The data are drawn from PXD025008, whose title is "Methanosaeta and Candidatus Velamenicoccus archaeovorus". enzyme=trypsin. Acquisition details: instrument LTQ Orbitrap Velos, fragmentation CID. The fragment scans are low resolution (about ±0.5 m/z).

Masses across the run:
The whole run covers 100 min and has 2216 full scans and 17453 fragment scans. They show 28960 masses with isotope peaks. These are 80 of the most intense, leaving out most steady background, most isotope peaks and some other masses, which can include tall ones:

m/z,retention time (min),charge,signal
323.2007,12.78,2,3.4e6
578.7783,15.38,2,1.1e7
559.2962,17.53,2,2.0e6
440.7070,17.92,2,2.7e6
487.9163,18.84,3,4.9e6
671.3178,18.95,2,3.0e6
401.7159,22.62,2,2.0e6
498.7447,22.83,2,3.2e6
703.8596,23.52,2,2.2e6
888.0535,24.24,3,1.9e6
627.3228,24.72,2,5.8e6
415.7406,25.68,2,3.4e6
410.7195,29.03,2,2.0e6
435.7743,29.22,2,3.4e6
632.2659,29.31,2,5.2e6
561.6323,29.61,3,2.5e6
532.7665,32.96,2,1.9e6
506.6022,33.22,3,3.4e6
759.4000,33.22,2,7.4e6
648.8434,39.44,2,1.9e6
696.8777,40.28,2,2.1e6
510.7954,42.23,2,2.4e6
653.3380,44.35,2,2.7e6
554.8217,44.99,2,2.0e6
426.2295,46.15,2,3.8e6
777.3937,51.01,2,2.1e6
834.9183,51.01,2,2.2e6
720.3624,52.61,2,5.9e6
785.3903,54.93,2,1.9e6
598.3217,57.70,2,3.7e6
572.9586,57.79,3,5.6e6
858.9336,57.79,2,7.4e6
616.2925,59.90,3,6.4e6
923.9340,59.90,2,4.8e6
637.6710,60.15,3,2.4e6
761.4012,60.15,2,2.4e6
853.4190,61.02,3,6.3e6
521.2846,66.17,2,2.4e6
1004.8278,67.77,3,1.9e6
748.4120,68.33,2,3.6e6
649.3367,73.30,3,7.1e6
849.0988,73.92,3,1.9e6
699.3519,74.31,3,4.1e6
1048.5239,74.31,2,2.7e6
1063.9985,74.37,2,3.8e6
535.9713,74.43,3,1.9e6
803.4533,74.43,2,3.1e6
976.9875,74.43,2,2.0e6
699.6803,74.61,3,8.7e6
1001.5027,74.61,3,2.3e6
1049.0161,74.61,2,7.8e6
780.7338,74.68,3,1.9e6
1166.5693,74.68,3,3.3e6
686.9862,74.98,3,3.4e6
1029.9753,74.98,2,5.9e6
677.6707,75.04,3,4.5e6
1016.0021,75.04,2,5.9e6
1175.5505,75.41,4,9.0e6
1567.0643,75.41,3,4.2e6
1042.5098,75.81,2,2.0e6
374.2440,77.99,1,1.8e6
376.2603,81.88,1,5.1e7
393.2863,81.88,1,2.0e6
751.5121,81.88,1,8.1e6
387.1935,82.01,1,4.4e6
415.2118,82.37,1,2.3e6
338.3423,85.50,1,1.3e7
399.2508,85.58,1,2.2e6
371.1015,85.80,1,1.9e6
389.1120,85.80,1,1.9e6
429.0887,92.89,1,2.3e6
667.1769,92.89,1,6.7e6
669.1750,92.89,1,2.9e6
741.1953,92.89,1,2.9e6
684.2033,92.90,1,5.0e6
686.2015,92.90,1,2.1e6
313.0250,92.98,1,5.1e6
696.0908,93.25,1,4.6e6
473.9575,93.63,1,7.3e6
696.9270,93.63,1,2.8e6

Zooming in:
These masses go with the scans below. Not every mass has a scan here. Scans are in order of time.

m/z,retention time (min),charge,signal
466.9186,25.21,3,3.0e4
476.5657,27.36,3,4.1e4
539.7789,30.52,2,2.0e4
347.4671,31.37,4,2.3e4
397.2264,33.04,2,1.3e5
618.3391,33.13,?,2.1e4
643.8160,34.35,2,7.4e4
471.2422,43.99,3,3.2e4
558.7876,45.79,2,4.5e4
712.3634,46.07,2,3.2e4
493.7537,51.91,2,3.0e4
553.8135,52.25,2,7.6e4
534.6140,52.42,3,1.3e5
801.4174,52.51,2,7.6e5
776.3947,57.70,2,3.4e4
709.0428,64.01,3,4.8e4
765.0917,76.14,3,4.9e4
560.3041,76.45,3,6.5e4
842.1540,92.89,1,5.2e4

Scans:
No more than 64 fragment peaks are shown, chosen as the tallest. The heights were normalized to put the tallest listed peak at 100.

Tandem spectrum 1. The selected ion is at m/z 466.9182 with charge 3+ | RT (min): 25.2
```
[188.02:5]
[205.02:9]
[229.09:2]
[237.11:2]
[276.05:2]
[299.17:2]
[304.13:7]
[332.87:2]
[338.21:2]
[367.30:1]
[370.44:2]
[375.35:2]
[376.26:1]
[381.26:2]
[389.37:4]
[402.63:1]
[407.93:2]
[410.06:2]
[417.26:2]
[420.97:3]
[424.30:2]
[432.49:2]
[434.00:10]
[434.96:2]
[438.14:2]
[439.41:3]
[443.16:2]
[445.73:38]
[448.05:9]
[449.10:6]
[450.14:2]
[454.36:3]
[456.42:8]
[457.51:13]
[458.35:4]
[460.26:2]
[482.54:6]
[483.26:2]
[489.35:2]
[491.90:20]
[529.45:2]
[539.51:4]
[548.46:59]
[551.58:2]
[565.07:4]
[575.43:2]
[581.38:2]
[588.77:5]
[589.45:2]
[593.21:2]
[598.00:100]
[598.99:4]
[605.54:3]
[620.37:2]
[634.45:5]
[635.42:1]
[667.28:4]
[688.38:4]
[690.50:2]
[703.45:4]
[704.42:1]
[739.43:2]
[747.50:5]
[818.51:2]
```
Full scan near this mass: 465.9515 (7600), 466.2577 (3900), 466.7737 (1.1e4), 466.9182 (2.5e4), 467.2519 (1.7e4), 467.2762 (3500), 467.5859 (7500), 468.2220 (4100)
ID: GM(ox)VLAATGSITPHK, 0.99
Assigned peaks: 205.02 -> b2 | 276.05 -> a3 | 304.13 -> b3 | 381.26 -> y3 | 417.26 -> b4 | 420.97 -> y8++ | 448.05 -> y13+++ or y9-NH3++ | 456.42 -> y9++ | 491.90 -> y10++ | 548.46 -> y11++ | 598.00 -> y12++

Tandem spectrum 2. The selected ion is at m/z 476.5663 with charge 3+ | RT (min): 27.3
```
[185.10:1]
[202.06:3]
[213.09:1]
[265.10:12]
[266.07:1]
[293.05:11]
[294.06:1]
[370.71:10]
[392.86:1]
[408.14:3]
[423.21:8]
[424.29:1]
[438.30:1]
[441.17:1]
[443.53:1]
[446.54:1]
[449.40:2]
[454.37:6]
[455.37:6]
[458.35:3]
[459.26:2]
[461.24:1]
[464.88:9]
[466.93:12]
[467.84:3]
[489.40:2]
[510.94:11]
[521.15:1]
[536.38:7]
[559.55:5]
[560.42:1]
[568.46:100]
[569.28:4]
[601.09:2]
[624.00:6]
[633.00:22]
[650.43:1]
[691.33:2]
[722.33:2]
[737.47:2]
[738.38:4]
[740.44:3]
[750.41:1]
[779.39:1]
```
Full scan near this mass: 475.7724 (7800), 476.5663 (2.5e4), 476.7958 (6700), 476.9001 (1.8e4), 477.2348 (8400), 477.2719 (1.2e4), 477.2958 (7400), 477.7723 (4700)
ID: YEDIKENITM(ox)R, 0.99
Assigned peaks: 265.10 -> a2 | 293.05 -> b2 | 408.14 -> b3 | 423.21 -> y3 | 424.29 -> y3 iso1 | 454.37 -> y7++ | 510.94 -> y8++ | 536.38 -> y4 | 568.46 -> y9++ | 624.00 -> y10-H2O++ | 633.00 -> y10++

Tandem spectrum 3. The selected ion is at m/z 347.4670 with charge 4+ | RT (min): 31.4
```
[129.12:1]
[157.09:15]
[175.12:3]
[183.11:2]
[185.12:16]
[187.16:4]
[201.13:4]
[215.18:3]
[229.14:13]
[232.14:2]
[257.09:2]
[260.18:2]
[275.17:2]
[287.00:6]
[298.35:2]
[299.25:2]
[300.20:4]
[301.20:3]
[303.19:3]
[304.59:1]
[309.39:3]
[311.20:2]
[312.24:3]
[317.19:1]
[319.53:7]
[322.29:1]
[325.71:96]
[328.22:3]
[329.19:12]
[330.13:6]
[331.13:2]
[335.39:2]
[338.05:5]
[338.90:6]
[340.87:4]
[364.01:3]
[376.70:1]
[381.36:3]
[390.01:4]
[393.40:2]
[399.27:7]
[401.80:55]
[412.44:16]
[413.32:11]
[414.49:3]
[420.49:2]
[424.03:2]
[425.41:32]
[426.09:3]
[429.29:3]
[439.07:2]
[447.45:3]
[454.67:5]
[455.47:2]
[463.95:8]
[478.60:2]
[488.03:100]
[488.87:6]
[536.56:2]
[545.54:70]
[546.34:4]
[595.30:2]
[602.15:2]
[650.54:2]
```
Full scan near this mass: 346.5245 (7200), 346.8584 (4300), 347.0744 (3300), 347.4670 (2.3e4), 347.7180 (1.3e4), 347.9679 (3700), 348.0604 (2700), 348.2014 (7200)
ID: LAIDPVKPVGHLK, 0.99
Assigned peaks: 157.09 -> a2 | 185.12 -> b2 | 298.35 -> b3 | 325.71 -> y6++ or y9+++ | 401.80 -> y11+++ | 425.41 -> y12+++ | 488.03 -> y9++ | 545.54 -> y10++ | 650.54 -> y6

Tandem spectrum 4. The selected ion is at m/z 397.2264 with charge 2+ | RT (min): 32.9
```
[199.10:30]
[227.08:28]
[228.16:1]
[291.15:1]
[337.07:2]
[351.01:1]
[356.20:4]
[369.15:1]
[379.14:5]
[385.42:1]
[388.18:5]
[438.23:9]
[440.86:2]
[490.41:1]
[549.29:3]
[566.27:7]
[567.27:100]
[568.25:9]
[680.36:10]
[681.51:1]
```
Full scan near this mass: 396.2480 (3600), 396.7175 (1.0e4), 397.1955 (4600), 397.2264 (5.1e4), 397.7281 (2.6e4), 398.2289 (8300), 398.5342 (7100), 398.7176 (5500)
ID: LLEFSGK, 0.99
Assigned peaks: 199.10 -> a2 | 227.08 -> b2 | 291.15 -> y3 | 356.20 -> b3 | 388.18 -> prec-H2O++ | 438.23 -> y4 | 549.29 -> y5-H2O | 567.27 -> y5 | 568.25 -> y5 iso1 | 680.36 -> y6 | 681.51 -> y6 iso1

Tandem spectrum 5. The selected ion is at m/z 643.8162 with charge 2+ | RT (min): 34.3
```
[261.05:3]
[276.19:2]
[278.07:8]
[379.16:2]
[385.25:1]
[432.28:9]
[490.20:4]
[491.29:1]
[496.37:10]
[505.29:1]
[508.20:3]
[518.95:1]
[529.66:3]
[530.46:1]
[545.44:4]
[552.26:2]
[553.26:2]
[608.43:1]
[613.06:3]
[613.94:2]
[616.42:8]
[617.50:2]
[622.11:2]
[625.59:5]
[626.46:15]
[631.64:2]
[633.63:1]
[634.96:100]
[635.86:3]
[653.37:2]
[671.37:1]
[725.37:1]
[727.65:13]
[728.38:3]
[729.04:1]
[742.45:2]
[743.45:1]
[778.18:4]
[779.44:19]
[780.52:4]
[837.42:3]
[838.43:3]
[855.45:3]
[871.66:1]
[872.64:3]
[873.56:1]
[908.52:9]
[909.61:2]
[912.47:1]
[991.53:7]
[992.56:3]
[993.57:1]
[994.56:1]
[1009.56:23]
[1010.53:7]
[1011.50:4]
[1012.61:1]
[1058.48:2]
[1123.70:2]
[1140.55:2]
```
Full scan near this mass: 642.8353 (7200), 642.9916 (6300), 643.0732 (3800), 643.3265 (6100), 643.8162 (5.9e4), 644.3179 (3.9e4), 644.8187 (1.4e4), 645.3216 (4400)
ID: YNTEYALGVEK, 0.99
Assigned peaks: 261.05 -> b2-NH3 | 276.19 -> y2 | 278.07 -> b2 | 432.28 -> y4 | 490.20 -> b4-H2O | 496.37 -> y9-H2O++ | 508.20 -> b4 | 545.44 -> y5 | 616.42 -> y6 | 617.50 -> y6 iso1 | 634.96 -> prec-H2O++ | 779.44 -> y7 | 780.52 -> y7 iso1 | 837.42 -> b7-H2O | 838.43 -> b7-NH3 | 855.45 -> b7 | 908.52 -> y8 | 909.61 -> y8 iso1 | 912.47 -> b8 | 991.53 -> y9-H2O | 1009.56 -> y9 | 1010.53 -> y9 iso1 | 1011.50 -> b9 | 1012.61 -> b9 iso1 | 1140.55 -> b10

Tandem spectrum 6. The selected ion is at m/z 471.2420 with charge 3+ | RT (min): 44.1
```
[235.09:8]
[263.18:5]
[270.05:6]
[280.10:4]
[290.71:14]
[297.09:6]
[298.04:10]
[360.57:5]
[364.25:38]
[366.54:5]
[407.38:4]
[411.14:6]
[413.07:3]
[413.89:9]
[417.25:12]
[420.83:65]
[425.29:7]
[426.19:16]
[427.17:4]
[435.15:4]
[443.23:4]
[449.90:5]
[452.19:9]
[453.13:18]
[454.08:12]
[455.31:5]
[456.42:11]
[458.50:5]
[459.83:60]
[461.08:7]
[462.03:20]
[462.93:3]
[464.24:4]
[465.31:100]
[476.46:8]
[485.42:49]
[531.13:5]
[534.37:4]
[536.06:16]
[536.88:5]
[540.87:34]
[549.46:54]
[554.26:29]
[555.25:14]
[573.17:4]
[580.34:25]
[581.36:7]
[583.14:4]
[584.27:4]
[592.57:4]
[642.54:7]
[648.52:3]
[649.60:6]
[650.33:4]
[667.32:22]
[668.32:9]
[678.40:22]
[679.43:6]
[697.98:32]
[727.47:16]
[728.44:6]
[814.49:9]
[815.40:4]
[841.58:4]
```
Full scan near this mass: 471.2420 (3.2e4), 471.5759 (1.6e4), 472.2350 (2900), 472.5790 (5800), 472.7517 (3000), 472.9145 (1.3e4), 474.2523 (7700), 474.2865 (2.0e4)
ID: QWQELFYNKR, 0.99
Assigned peaks: 290.71 -> y4++ | 298.04 -> b2-NH3 | 364.25 -> y5++ | 417.25 -> y3 | 420.83 -> y6++ | 426.19 -> b3-NH3 | 427.17 -> b3-NH3 iso1 | 443.23 -> b3 | 465.31 -> prec-H2O+++ | 476.46 -> y7-H2O++ | 485.42 -> y7++ | 549.46 -> y8++ | 554.26 -> b4-H2O | 555.25 -> b4-H2O iso1 | 580.34 -> y4 | 581.36 -> y4 iso1 | 642.54 -> y9++ | 667.32 -> b5-H2O | 668.32 -> b5-H2O iso1 | 727.47 -> y5 | 728.44 -> y5 iso1 | 814.49 -> b6-H2O

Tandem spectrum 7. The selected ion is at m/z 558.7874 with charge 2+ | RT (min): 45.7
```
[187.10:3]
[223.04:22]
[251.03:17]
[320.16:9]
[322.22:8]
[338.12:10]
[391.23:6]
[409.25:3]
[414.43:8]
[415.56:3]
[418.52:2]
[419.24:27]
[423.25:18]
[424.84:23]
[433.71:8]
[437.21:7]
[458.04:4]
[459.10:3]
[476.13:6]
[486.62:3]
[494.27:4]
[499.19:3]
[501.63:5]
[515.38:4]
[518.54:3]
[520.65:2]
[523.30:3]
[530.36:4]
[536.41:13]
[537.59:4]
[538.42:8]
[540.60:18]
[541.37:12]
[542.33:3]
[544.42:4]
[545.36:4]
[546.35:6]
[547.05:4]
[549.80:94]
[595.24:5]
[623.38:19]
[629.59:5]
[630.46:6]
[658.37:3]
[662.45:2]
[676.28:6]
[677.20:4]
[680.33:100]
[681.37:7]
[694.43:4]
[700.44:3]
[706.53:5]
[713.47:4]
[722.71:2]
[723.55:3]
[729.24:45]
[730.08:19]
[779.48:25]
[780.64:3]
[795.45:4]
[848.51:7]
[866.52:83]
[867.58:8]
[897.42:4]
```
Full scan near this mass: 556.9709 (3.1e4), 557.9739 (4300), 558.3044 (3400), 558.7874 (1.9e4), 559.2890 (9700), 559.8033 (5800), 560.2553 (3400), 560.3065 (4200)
ID: SYSVGSITFR, 0.99
Assigned peaks: 223.04 -> a2 | 251.03 -> b2 | 320.16 -> b3-H2O | 322.22 -> y2 | 338.12 -> b3 | 409.25 -> a4 | 419.24 -> b4-H2O | 423.25 -> y3 | 424.84 -> y8-H2O++ | 433.71 -> y8++ | 437.21 -> b4 | 494.27 -> b5 | 536.41 -> y4 | 537.59 -> y4 iso1 | 549.80 -> prec-H2O++ | 623.38 -> y5 | 662.45 -> y6-H2O | 676.28 -> b7-H2O | 677.20 -> b7-H2O iso1 | 680.33 -> y6 | 681.37 -> y6 iso1 | 694.43 -> b7 | 779.48 -> y7 | 780.64 -> y7 iso1 | 795.45 -> b8 | 848.51 -> y8-H2O | 866.52 -> y8 | 867.58 -> y8 iso1

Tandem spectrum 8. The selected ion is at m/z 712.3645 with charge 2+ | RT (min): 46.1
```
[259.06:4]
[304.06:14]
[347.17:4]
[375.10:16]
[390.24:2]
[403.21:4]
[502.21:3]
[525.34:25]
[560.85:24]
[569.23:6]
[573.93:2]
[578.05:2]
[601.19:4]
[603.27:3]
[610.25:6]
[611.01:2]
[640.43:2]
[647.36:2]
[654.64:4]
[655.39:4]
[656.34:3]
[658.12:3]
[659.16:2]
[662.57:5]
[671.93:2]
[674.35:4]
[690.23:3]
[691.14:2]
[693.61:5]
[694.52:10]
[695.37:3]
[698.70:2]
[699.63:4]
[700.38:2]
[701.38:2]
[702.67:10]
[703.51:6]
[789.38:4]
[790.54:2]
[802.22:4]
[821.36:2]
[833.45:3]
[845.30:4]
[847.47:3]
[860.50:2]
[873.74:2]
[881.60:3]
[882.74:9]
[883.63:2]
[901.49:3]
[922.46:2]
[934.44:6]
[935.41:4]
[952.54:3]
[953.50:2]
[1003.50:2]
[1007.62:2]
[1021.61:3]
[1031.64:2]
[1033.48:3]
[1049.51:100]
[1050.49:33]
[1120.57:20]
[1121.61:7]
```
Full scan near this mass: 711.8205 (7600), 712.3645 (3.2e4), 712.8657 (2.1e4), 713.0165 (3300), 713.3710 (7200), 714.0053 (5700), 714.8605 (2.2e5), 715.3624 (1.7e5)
ID: GFVAPYDATVVER, 0.99
Assigned peaks: 304.06 -> y2 or b3 | 347.17 -> a4 | 375.10 -> b4 | 403.21 -> y3 | 502.21 -> y4 | 525.34 -> y9++ | 560.85 -> y10++ | 603.27 -> y5 | 610.25 -> y11++ | 674.35 -> y6 | 789.38 -> y7 | 790.54 -> y7 iso1 | 821.36 -> b8 | 922.46 -> b9 | 934.44 -> y8-H2O | 952.54 -> y8 | 953.50 -> y8 iso1 | 1003.50 -> b10-H2O | 1021.61 -> b10 | 1049.51 -> y9 | 1050.49 -> y9 iso1 | 1120.57 -> y10 or b11

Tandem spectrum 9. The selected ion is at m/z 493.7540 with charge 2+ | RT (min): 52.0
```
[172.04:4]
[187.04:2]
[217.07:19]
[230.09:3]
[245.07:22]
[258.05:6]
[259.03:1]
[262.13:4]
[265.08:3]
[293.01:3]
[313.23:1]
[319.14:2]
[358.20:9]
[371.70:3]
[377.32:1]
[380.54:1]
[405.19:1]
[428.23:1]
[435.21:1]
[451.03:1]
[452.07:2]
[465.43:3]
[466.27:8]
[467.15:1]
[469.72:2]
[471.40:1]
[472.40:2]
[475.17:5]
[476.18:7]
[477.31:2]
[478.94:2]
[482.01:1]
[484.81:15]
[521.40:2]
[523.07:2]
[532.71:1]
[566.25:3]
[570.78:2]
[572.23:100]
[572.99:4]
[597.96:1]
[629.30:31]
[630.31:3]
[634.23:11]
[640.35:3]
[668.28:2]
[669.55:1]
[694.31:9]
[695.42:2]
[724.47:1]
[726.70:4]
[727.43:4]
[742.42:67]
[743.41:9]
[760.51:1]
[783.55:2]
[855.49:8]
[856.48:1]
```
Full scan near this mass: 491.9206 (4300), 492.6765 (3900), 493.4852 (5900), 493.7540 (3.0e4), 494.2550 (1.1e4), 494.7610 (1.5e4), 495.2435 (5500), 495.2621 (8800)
ID: MLIYFN(deam)GK, 0.98
Assigned peaks: 187.04 -> y2-NH3 | 217.07 -> a2 | 245.07 -> b2 | 319.14 -> y3 | 358.20 -> b3 | 371.70 -> y6++ | 466.27 -> y4 | 467.15 -> y4 iso1 | 484.81 -> prec-H2O++ | 521.40 -> b4 | 629.30 -> y5 | 630.31 -> y5 iso1 | 640.35 -> a5 | 742.42 -> y6 | 743.41 -> y6 iso1 | 855.49 -> y7 | 856.48 -> y7 iso1

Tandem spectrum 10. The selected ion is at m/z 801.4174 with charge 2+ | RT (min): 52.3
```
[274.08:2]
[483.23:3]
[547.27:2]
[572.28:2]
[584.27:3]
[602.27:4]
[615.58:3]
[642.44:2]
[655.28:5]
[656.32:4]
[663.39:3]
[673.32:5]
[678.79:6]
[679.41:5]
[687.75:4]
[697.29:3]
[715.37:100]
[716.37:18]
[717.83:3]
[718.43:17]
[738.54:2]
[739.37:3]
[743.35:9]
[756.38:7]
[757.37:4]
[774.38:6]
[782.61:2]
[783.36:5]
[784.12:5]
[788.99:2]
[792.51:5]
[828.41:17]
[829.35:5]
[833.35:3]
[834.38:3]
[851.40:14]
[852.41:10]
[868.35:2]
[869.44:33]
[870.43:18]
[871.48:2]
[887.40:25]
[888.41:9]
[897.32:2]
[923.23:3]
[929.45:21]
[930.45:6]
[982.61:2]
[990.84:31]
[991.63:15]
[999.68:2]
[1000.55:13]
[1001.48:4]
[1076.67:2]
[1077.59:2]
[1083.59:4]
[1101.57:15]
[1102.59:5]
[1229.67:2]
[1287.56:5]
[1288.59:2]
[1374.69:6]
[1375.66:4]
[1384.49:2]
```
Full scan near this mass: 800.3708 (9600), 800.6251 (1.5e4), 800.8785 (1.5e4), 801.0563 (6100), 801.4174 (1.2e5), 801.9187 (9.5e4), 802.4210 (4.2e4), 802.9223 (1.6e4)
ID: NISWTATLPAGTDVR, 0.99
Assigned peaks: 274.08 -> y2 | 483.23 -> b4-H2O | 547.27 -> y5 | 584.27 -> b5-H2O | 602.27 -> b5 | 655.28 -> b6-H2O | 673.32 -> b6 | 687.75 -> y13++ | 697.29 -> y7-H2O | 715.37 -> y7 | 716.37 -> y7 iso1 | 756.38 -> b7-H2O | 774.38 -> b7 | 792.51 -> prec-H2O++ | 828.41 -> y8 | 829.35 -> y8 iso1 | 869.44 -> b8-H2O | 887.40 -> b8 | 888.41 -> b8 iso1 | 929.45 -> y9 | 930.45 -> y9 iso1 | 982.61 -> y10-H2O | 1000.55 -> y10 | 1001.48 -> y10 iso1 | 1083.59 -> y11-H2O | 1101.57 -> y11 | 1102.59 -> y11 iso1 | 1287.56 -> y12 | 1288.59 -> y12 iso1 | 1374.69 -> y13 | 1375.66 -> y13 iso1

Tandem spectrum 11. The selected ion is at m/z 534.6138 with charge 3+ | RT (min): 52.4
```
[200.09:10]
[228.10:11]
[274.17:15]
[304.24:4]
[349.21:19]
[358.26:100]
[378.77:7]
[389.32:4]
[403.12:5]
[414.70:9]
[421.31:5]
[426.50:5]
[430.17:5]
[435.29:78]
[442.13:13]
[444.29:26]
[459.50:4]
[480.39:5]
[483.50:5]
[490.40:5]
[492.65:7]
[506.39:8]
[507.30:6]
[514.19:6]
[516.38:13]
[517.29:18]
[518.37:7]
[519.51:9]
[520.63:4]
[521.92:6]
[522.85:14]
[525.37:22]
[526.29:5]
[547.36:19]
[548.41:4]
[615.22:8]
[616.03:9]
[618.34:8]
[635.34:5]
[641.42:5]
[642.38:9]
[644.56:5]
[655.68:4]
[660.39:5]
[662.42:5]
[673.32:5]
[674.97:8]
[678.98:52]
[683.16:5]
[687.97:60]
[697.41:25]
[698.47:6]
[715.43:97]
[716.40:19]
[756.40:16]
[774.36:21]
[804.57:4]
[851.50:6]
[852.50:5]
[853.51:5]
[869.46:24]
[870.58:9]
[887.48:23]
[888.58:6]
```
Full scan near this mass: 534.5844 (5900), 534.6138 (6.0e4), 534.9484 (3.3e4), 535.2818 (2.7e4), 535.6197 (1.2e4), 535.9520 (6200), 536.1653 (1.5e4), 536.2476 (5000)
The same neutral mass as scan 10, in a different charge state and at about the same time. The peaks in common include that scan's b6, b7, b8, y2, y5, y7 and y13++.
ID: NISWTATLPAGTDVR, 0.99
Assigned peaks: 200.09 -> a2 | 228.10 -> b2 | 274.17 -> y2 | 349.21 -> y7-H2O++ | 358.26 -> y7++ | 389.32 -> y3 | 414.70 -> y8++ | 435.29 -> b8-H2O++ | 444.29 -> b8++ | 490.40 -> y4 | 519.51 -> b10-H2O++ | 547.36 -> y5 | 548.41 -> y5 iso1 | 618.34 -> y6 | 644.56 -> y12++ | 673.32 -> b6 | 678.98 -> y13-H2O++ | 687.97 -> y13++ | 697.41 -> y7-H2O | 698.47 -> y7-H2O iso1 | 715.43 -> y7 | 716.40 -> y7 iso1 | 756.40 -> b7-H2O | 774.36 -> b7 | 869.46 -> b8-H2O | 870.58 -> b8-H2O iso1 | 887.48 -> b8 | 888.58 -> b8 iso1

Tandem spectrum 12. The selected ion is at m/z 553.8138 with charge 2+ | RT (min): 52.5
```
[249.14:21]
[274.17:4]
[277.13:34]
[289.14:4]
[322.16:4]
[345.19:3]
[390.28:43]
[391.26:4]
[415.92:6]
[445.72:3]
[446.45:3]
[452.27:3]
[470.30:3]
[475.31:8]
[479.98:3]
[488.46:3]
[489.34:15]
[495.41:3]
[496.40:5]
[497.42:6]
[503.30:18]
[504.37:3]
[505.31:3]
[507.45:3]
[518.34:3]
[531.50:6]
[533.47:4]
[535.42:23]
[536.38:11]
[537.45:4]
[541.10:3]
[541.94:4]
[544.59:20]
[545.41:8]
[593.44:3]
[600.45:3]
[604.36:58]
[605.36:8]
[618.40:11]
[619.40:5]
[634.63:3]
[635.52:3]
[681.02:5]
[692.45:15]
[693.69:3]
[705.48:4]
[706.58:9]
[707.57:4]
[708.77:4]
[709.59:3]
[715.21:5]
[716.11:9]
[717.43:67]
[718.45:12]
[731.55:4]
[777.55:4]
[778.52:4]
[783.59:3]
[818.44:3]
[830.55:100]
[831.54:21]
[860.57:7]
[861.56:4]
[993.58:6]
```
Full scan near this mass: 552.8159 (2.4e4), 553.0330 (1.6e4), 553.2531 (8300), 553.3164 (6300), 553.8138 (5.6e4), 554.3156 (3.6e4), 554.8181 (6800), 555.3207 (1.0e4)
ID: IYLLDVTNR, 0.99
Assigned peaks: 249.14 -> a2 | 277.13 -> b2 | 289.14 -> y2 | 390.28 -> y3 or b3 | 489.34 -> y4 | 503.30 -> b4 | 504.37 -> b4 iso1 | 600.45 -> b5-H2O | 604.36 -> y5 | 605.36 -> y5 iso1 | 618.40 -> b5 | 619.40 -> b5 iso1 | 717.43 -> y6 | 718.45 -> y6 iso1 | 818.44 -> b7 | 830.55 -> y7 | 831.54 -> y7 iso1 | 993.58 -> y8

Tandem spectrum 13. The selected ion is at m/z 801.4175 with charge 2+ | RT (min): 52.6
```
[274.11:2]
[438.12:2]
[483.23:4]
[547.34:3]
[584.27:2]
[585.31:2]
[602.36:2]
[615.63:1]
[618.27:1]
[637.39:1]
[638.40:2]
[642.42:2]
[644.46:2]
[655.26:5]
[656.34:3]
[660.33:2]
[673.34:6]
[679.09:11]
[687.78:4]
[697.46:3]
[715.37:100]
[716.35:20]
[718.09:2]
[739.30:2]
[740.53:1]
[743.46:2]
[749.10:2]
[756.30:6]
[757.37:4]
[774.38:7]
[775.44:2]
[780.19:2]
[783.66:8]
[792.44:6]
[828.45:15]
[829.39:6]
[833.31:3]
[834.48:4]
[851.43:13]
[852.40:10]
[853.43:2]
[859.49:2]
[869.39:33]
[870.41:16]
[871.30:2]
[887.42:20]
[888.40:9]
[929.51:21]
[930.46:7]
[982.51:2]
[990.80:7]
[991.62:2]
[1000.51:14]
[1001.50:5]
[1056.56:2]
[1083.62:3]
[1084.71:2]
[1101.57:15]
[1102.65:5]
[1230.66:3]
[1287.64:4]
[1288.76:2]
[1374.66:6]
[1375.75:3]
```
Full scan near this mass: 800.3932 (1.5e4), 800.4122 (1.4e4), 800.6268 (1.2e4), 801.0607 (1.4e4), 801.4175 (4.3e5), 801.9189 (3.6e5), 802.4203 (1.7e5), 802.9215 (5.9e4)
Same precursor as scan 10 and at about the same time. Recurring here: that scan's y7, y8, y9, y10, y11, y12, y13 and y13++.
ID: NISWTATLPAGTDVR, 0.99
Assigned peaks: 274.11 -> y2 | 483.23 -> b4-H2O | 547.34 -> y5 | 584.27 -> b5-H2O | 585.31 -> b5-NH3 | 618.27 -> y6 | 655.26 -> b6-H2O | 673.34 -> b6 | 679.09 -> y13-H2O++ | 687.78 -> y13++ | 697.46 -> y7-H2O | 715.37 -> y7 | 716.35 -> y7 iso1 | 756.30 -> b7-H2O | 774.38 -> b7 | 775.44 -> b7 iso1 | 792.44 -> prec-H2O++ | 828.45 -> y8 | 829.39 -> y8 iso1 | 869.39 -> b8-H2O | 887.42 -> b8 | 888.40 -> b8 iso1 | 929.51 -> y9 | 930.46 -> y9 iso1 | 982.51 -> y10-H2O | 1000.51 -> y10 | 1001.50 -> y10 iso1 | 1083.62 -> y11-H2O | 1084.71 -> y11-H2O iso1 | 1101.57 -> y11 | 1102.65 -> y11 iso1 | 1287.64 -> y12 | 1288.76 -> y12 iso1 | 1374.66 -> y13 | 1375.75 -> y13 iso1

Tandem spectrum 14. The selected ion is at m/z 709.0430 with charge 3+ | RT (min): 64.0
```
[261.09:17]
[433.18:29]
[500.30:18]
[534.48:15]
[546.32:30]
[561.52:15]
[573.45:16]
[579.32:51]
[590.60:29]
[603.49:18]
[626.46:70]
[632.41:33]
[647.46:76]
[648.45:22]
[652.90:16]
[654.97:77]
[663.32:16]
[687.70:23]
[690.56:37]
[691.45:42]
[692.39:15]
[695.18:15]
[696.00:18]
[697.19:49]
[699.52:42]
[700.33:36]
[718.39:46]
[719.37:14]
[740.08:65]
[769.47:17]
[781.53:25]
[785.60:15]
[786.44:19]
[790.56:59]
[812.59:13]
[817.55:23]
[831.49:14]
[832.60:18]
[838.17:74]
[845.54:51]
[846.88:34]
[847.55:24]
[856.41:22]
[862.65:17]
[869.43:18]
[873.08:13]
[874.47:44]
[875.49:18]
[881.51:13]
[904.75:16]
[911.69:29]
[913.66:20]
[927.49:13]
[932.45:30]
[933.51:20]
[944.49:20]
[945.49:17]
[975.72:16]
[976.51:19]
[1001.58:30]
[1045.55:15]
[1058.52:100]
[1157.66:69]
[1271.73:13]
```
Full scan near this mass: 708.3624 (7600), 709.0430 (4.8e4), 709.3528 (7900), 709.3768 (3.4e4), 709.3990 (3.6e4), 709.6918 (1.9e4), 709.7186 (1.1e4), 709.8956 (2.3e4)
ID: DIAPEQGKDILAGVATLEER, 0.99
Assigned peaks: 433.18 -> y3 | 534.48 -> b10++ | 546.32 -> y4 | 626.46 -> b12++ | 647.46 -> y5 | 648.45 -> y5 iso1 | 654.97 -> b13++ | 718.39 -> y6 | 719.37 -> y6 iso1 | 740.08 -> b15++ | 781.53 -> b16-H2O++ | 790.56 -> b16++ | 817.55 -> y7 | 838.17 -> b17-H2O++ | 846.88 -> b17++ | 874.47 -> y8 | 875.49 -> y8 iso1 | 911.69 -> b18++ | 913.66 -> y17++ | 927.49 -> y9-H2O | 945.49 -> y9 | 1058.52 -> y10

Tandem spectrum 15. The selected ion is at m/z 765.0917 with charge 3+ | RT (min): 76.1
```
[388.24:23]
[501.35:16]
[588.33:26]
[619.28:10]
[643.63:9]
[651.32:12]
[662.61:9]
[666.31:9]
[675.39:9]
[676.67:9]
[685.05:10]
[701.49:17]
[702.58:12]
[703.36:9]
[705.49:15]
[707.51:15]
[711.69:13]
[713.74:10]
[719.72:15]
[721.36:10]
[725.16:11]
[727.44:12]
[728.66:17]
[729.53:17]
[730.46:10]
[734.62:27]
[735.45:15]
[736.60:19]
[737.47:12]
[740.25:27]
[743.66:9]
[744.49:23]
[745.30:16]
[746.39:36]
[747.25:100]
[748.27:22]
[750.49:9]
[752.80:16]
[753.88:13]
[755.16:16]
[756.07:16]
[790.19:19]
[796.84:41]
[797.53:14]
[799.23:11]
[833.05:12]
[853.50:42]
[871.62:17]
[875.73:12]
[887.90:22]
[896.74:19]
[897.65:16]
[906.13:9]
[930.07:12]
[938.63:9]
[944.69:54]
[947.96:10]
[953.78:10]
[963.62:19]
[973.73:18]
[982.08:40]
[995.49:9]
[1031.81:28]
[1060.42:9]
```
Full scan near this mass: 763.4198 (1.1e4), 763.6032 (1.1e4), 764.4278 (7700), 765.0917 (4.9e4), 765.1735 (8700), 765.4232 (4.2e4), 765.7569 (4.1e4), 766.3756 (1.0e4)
ID: YAIGVNSGTDALFLGLLSLGVGR, 0.90
Assigned peaks: 388.24 -> y4 | 501.35 -> y5 | 588.33 -> y6 | 701.49 -> y7 | 796.84 -> b16++ | 853.50 -> b17++ | 871.62 -> y9 | 944.69 -> b19-H2O++ | 953.78 -> b19++ | 973.73 -> y20++ | 982.08 -> b20++ | 1031.81 -> b21++

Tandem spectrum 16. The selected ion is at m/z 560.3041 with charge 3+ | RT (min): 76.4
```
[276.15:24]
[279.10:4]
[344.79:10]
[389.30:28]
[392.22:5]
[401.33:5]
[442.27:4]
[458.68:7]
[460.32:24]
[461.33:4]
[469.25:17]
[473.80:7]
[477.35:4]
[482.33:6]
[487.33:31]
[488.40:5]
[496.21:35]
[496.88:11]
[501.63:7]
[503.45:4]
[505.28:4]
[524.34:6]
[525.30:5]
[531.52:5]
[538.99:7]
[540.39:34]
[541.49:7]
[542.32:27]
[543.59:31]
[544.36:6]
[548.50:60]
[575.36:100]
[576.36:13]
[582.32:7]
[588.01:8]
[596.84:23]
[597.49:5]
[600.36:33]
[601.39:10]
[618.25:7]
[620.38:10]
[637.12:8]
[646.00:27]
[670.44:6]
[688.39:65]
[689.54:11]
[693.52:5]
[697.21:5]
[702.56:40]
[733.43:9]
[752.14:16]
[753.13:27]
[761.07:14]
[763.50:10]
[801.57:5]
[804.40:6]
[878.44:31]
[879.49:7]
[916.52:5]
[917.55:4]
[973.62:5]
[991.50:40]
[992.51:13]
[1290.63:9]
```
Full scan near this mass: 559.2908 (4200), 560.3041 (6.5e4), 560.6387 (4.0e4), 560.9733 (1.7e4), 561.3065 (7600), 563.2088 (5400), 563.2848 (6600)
ID: SAQTVIYDILDALTR, 0.99
Assigned peaks: 276.15 -> y2 | 344.79 -> y6++ | 389.30 -> y3 | 392.22 -> y7-H2O++ | 401.33 -> y7++ | 442.27 -> y4-H2O | 460.32 -> y4 | 461.33 -> y4 iso1 | 469.25 -> b5-H2O | 487.33 -> b5 or b9-H2O++ | 496.21 -> b9++ | 540.39 -> y9++ | 575.36 -> y5 | 576.36 -> y5 iso1 | 582.32 -> b6-H2O | 588.01 -> y10-H2O++ | 596.84 -> y10++ | 600.36 -> b6 | 601.39 -> b6 iso1 | 646.00 -> b12++ | 670.44 -> y6-H2O | 688.39 -> y6 | 689.54 -> y6 iso1 | 693.52 -> b13-H2O++ | 697.21 -> y12++ | 702.56 -> b13++ | 752.14 -> y13-H2O++ | 753.13 -> b14++ | 761.07 -> y13++ | 763.50 -> b7 | 801.57 -> y7 | 878.44 -> b8 | 879.49 -> b8 iso1 | 916.52 -> y8 | 917.55 -> y8 iso1 | 973.62 -> b9-H2O | 991.50 -> b9 | 992.51 -> b9 iso1 | 1290.63 -> b12

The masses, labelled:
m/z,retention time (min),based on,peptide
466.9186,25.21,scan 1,GM(ox)VLAATGSITPHK
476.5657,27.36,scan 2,YEDIKENITM(ox)R
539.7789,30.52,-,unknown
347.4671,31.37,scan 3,LAIDPVKPVGHLK
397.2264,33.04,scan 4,LLEFSGK
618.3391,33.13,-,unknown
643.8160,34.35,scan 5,YNTEYALGVEK
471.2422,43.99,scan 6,QWQELFYNKR
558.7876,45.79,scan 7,SYSVGSITFR
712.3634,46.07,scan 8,GFVAPYDATVVER
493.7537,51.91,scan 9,MLIYFN(deam)GK
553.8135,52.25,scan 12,IYLLDVTNR
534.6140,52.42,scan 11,NISWTATLPAGTDVR
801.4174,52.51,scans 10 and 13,NISWTATLPAGTDVR
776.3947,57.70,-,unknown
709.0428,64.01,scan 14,DIAPEQGKDILAGVATLEER
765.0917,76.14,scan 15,YAIGVNSGTDALFLGLLSLGVGR
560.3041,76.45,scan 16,SAQTVIYDILDALTR
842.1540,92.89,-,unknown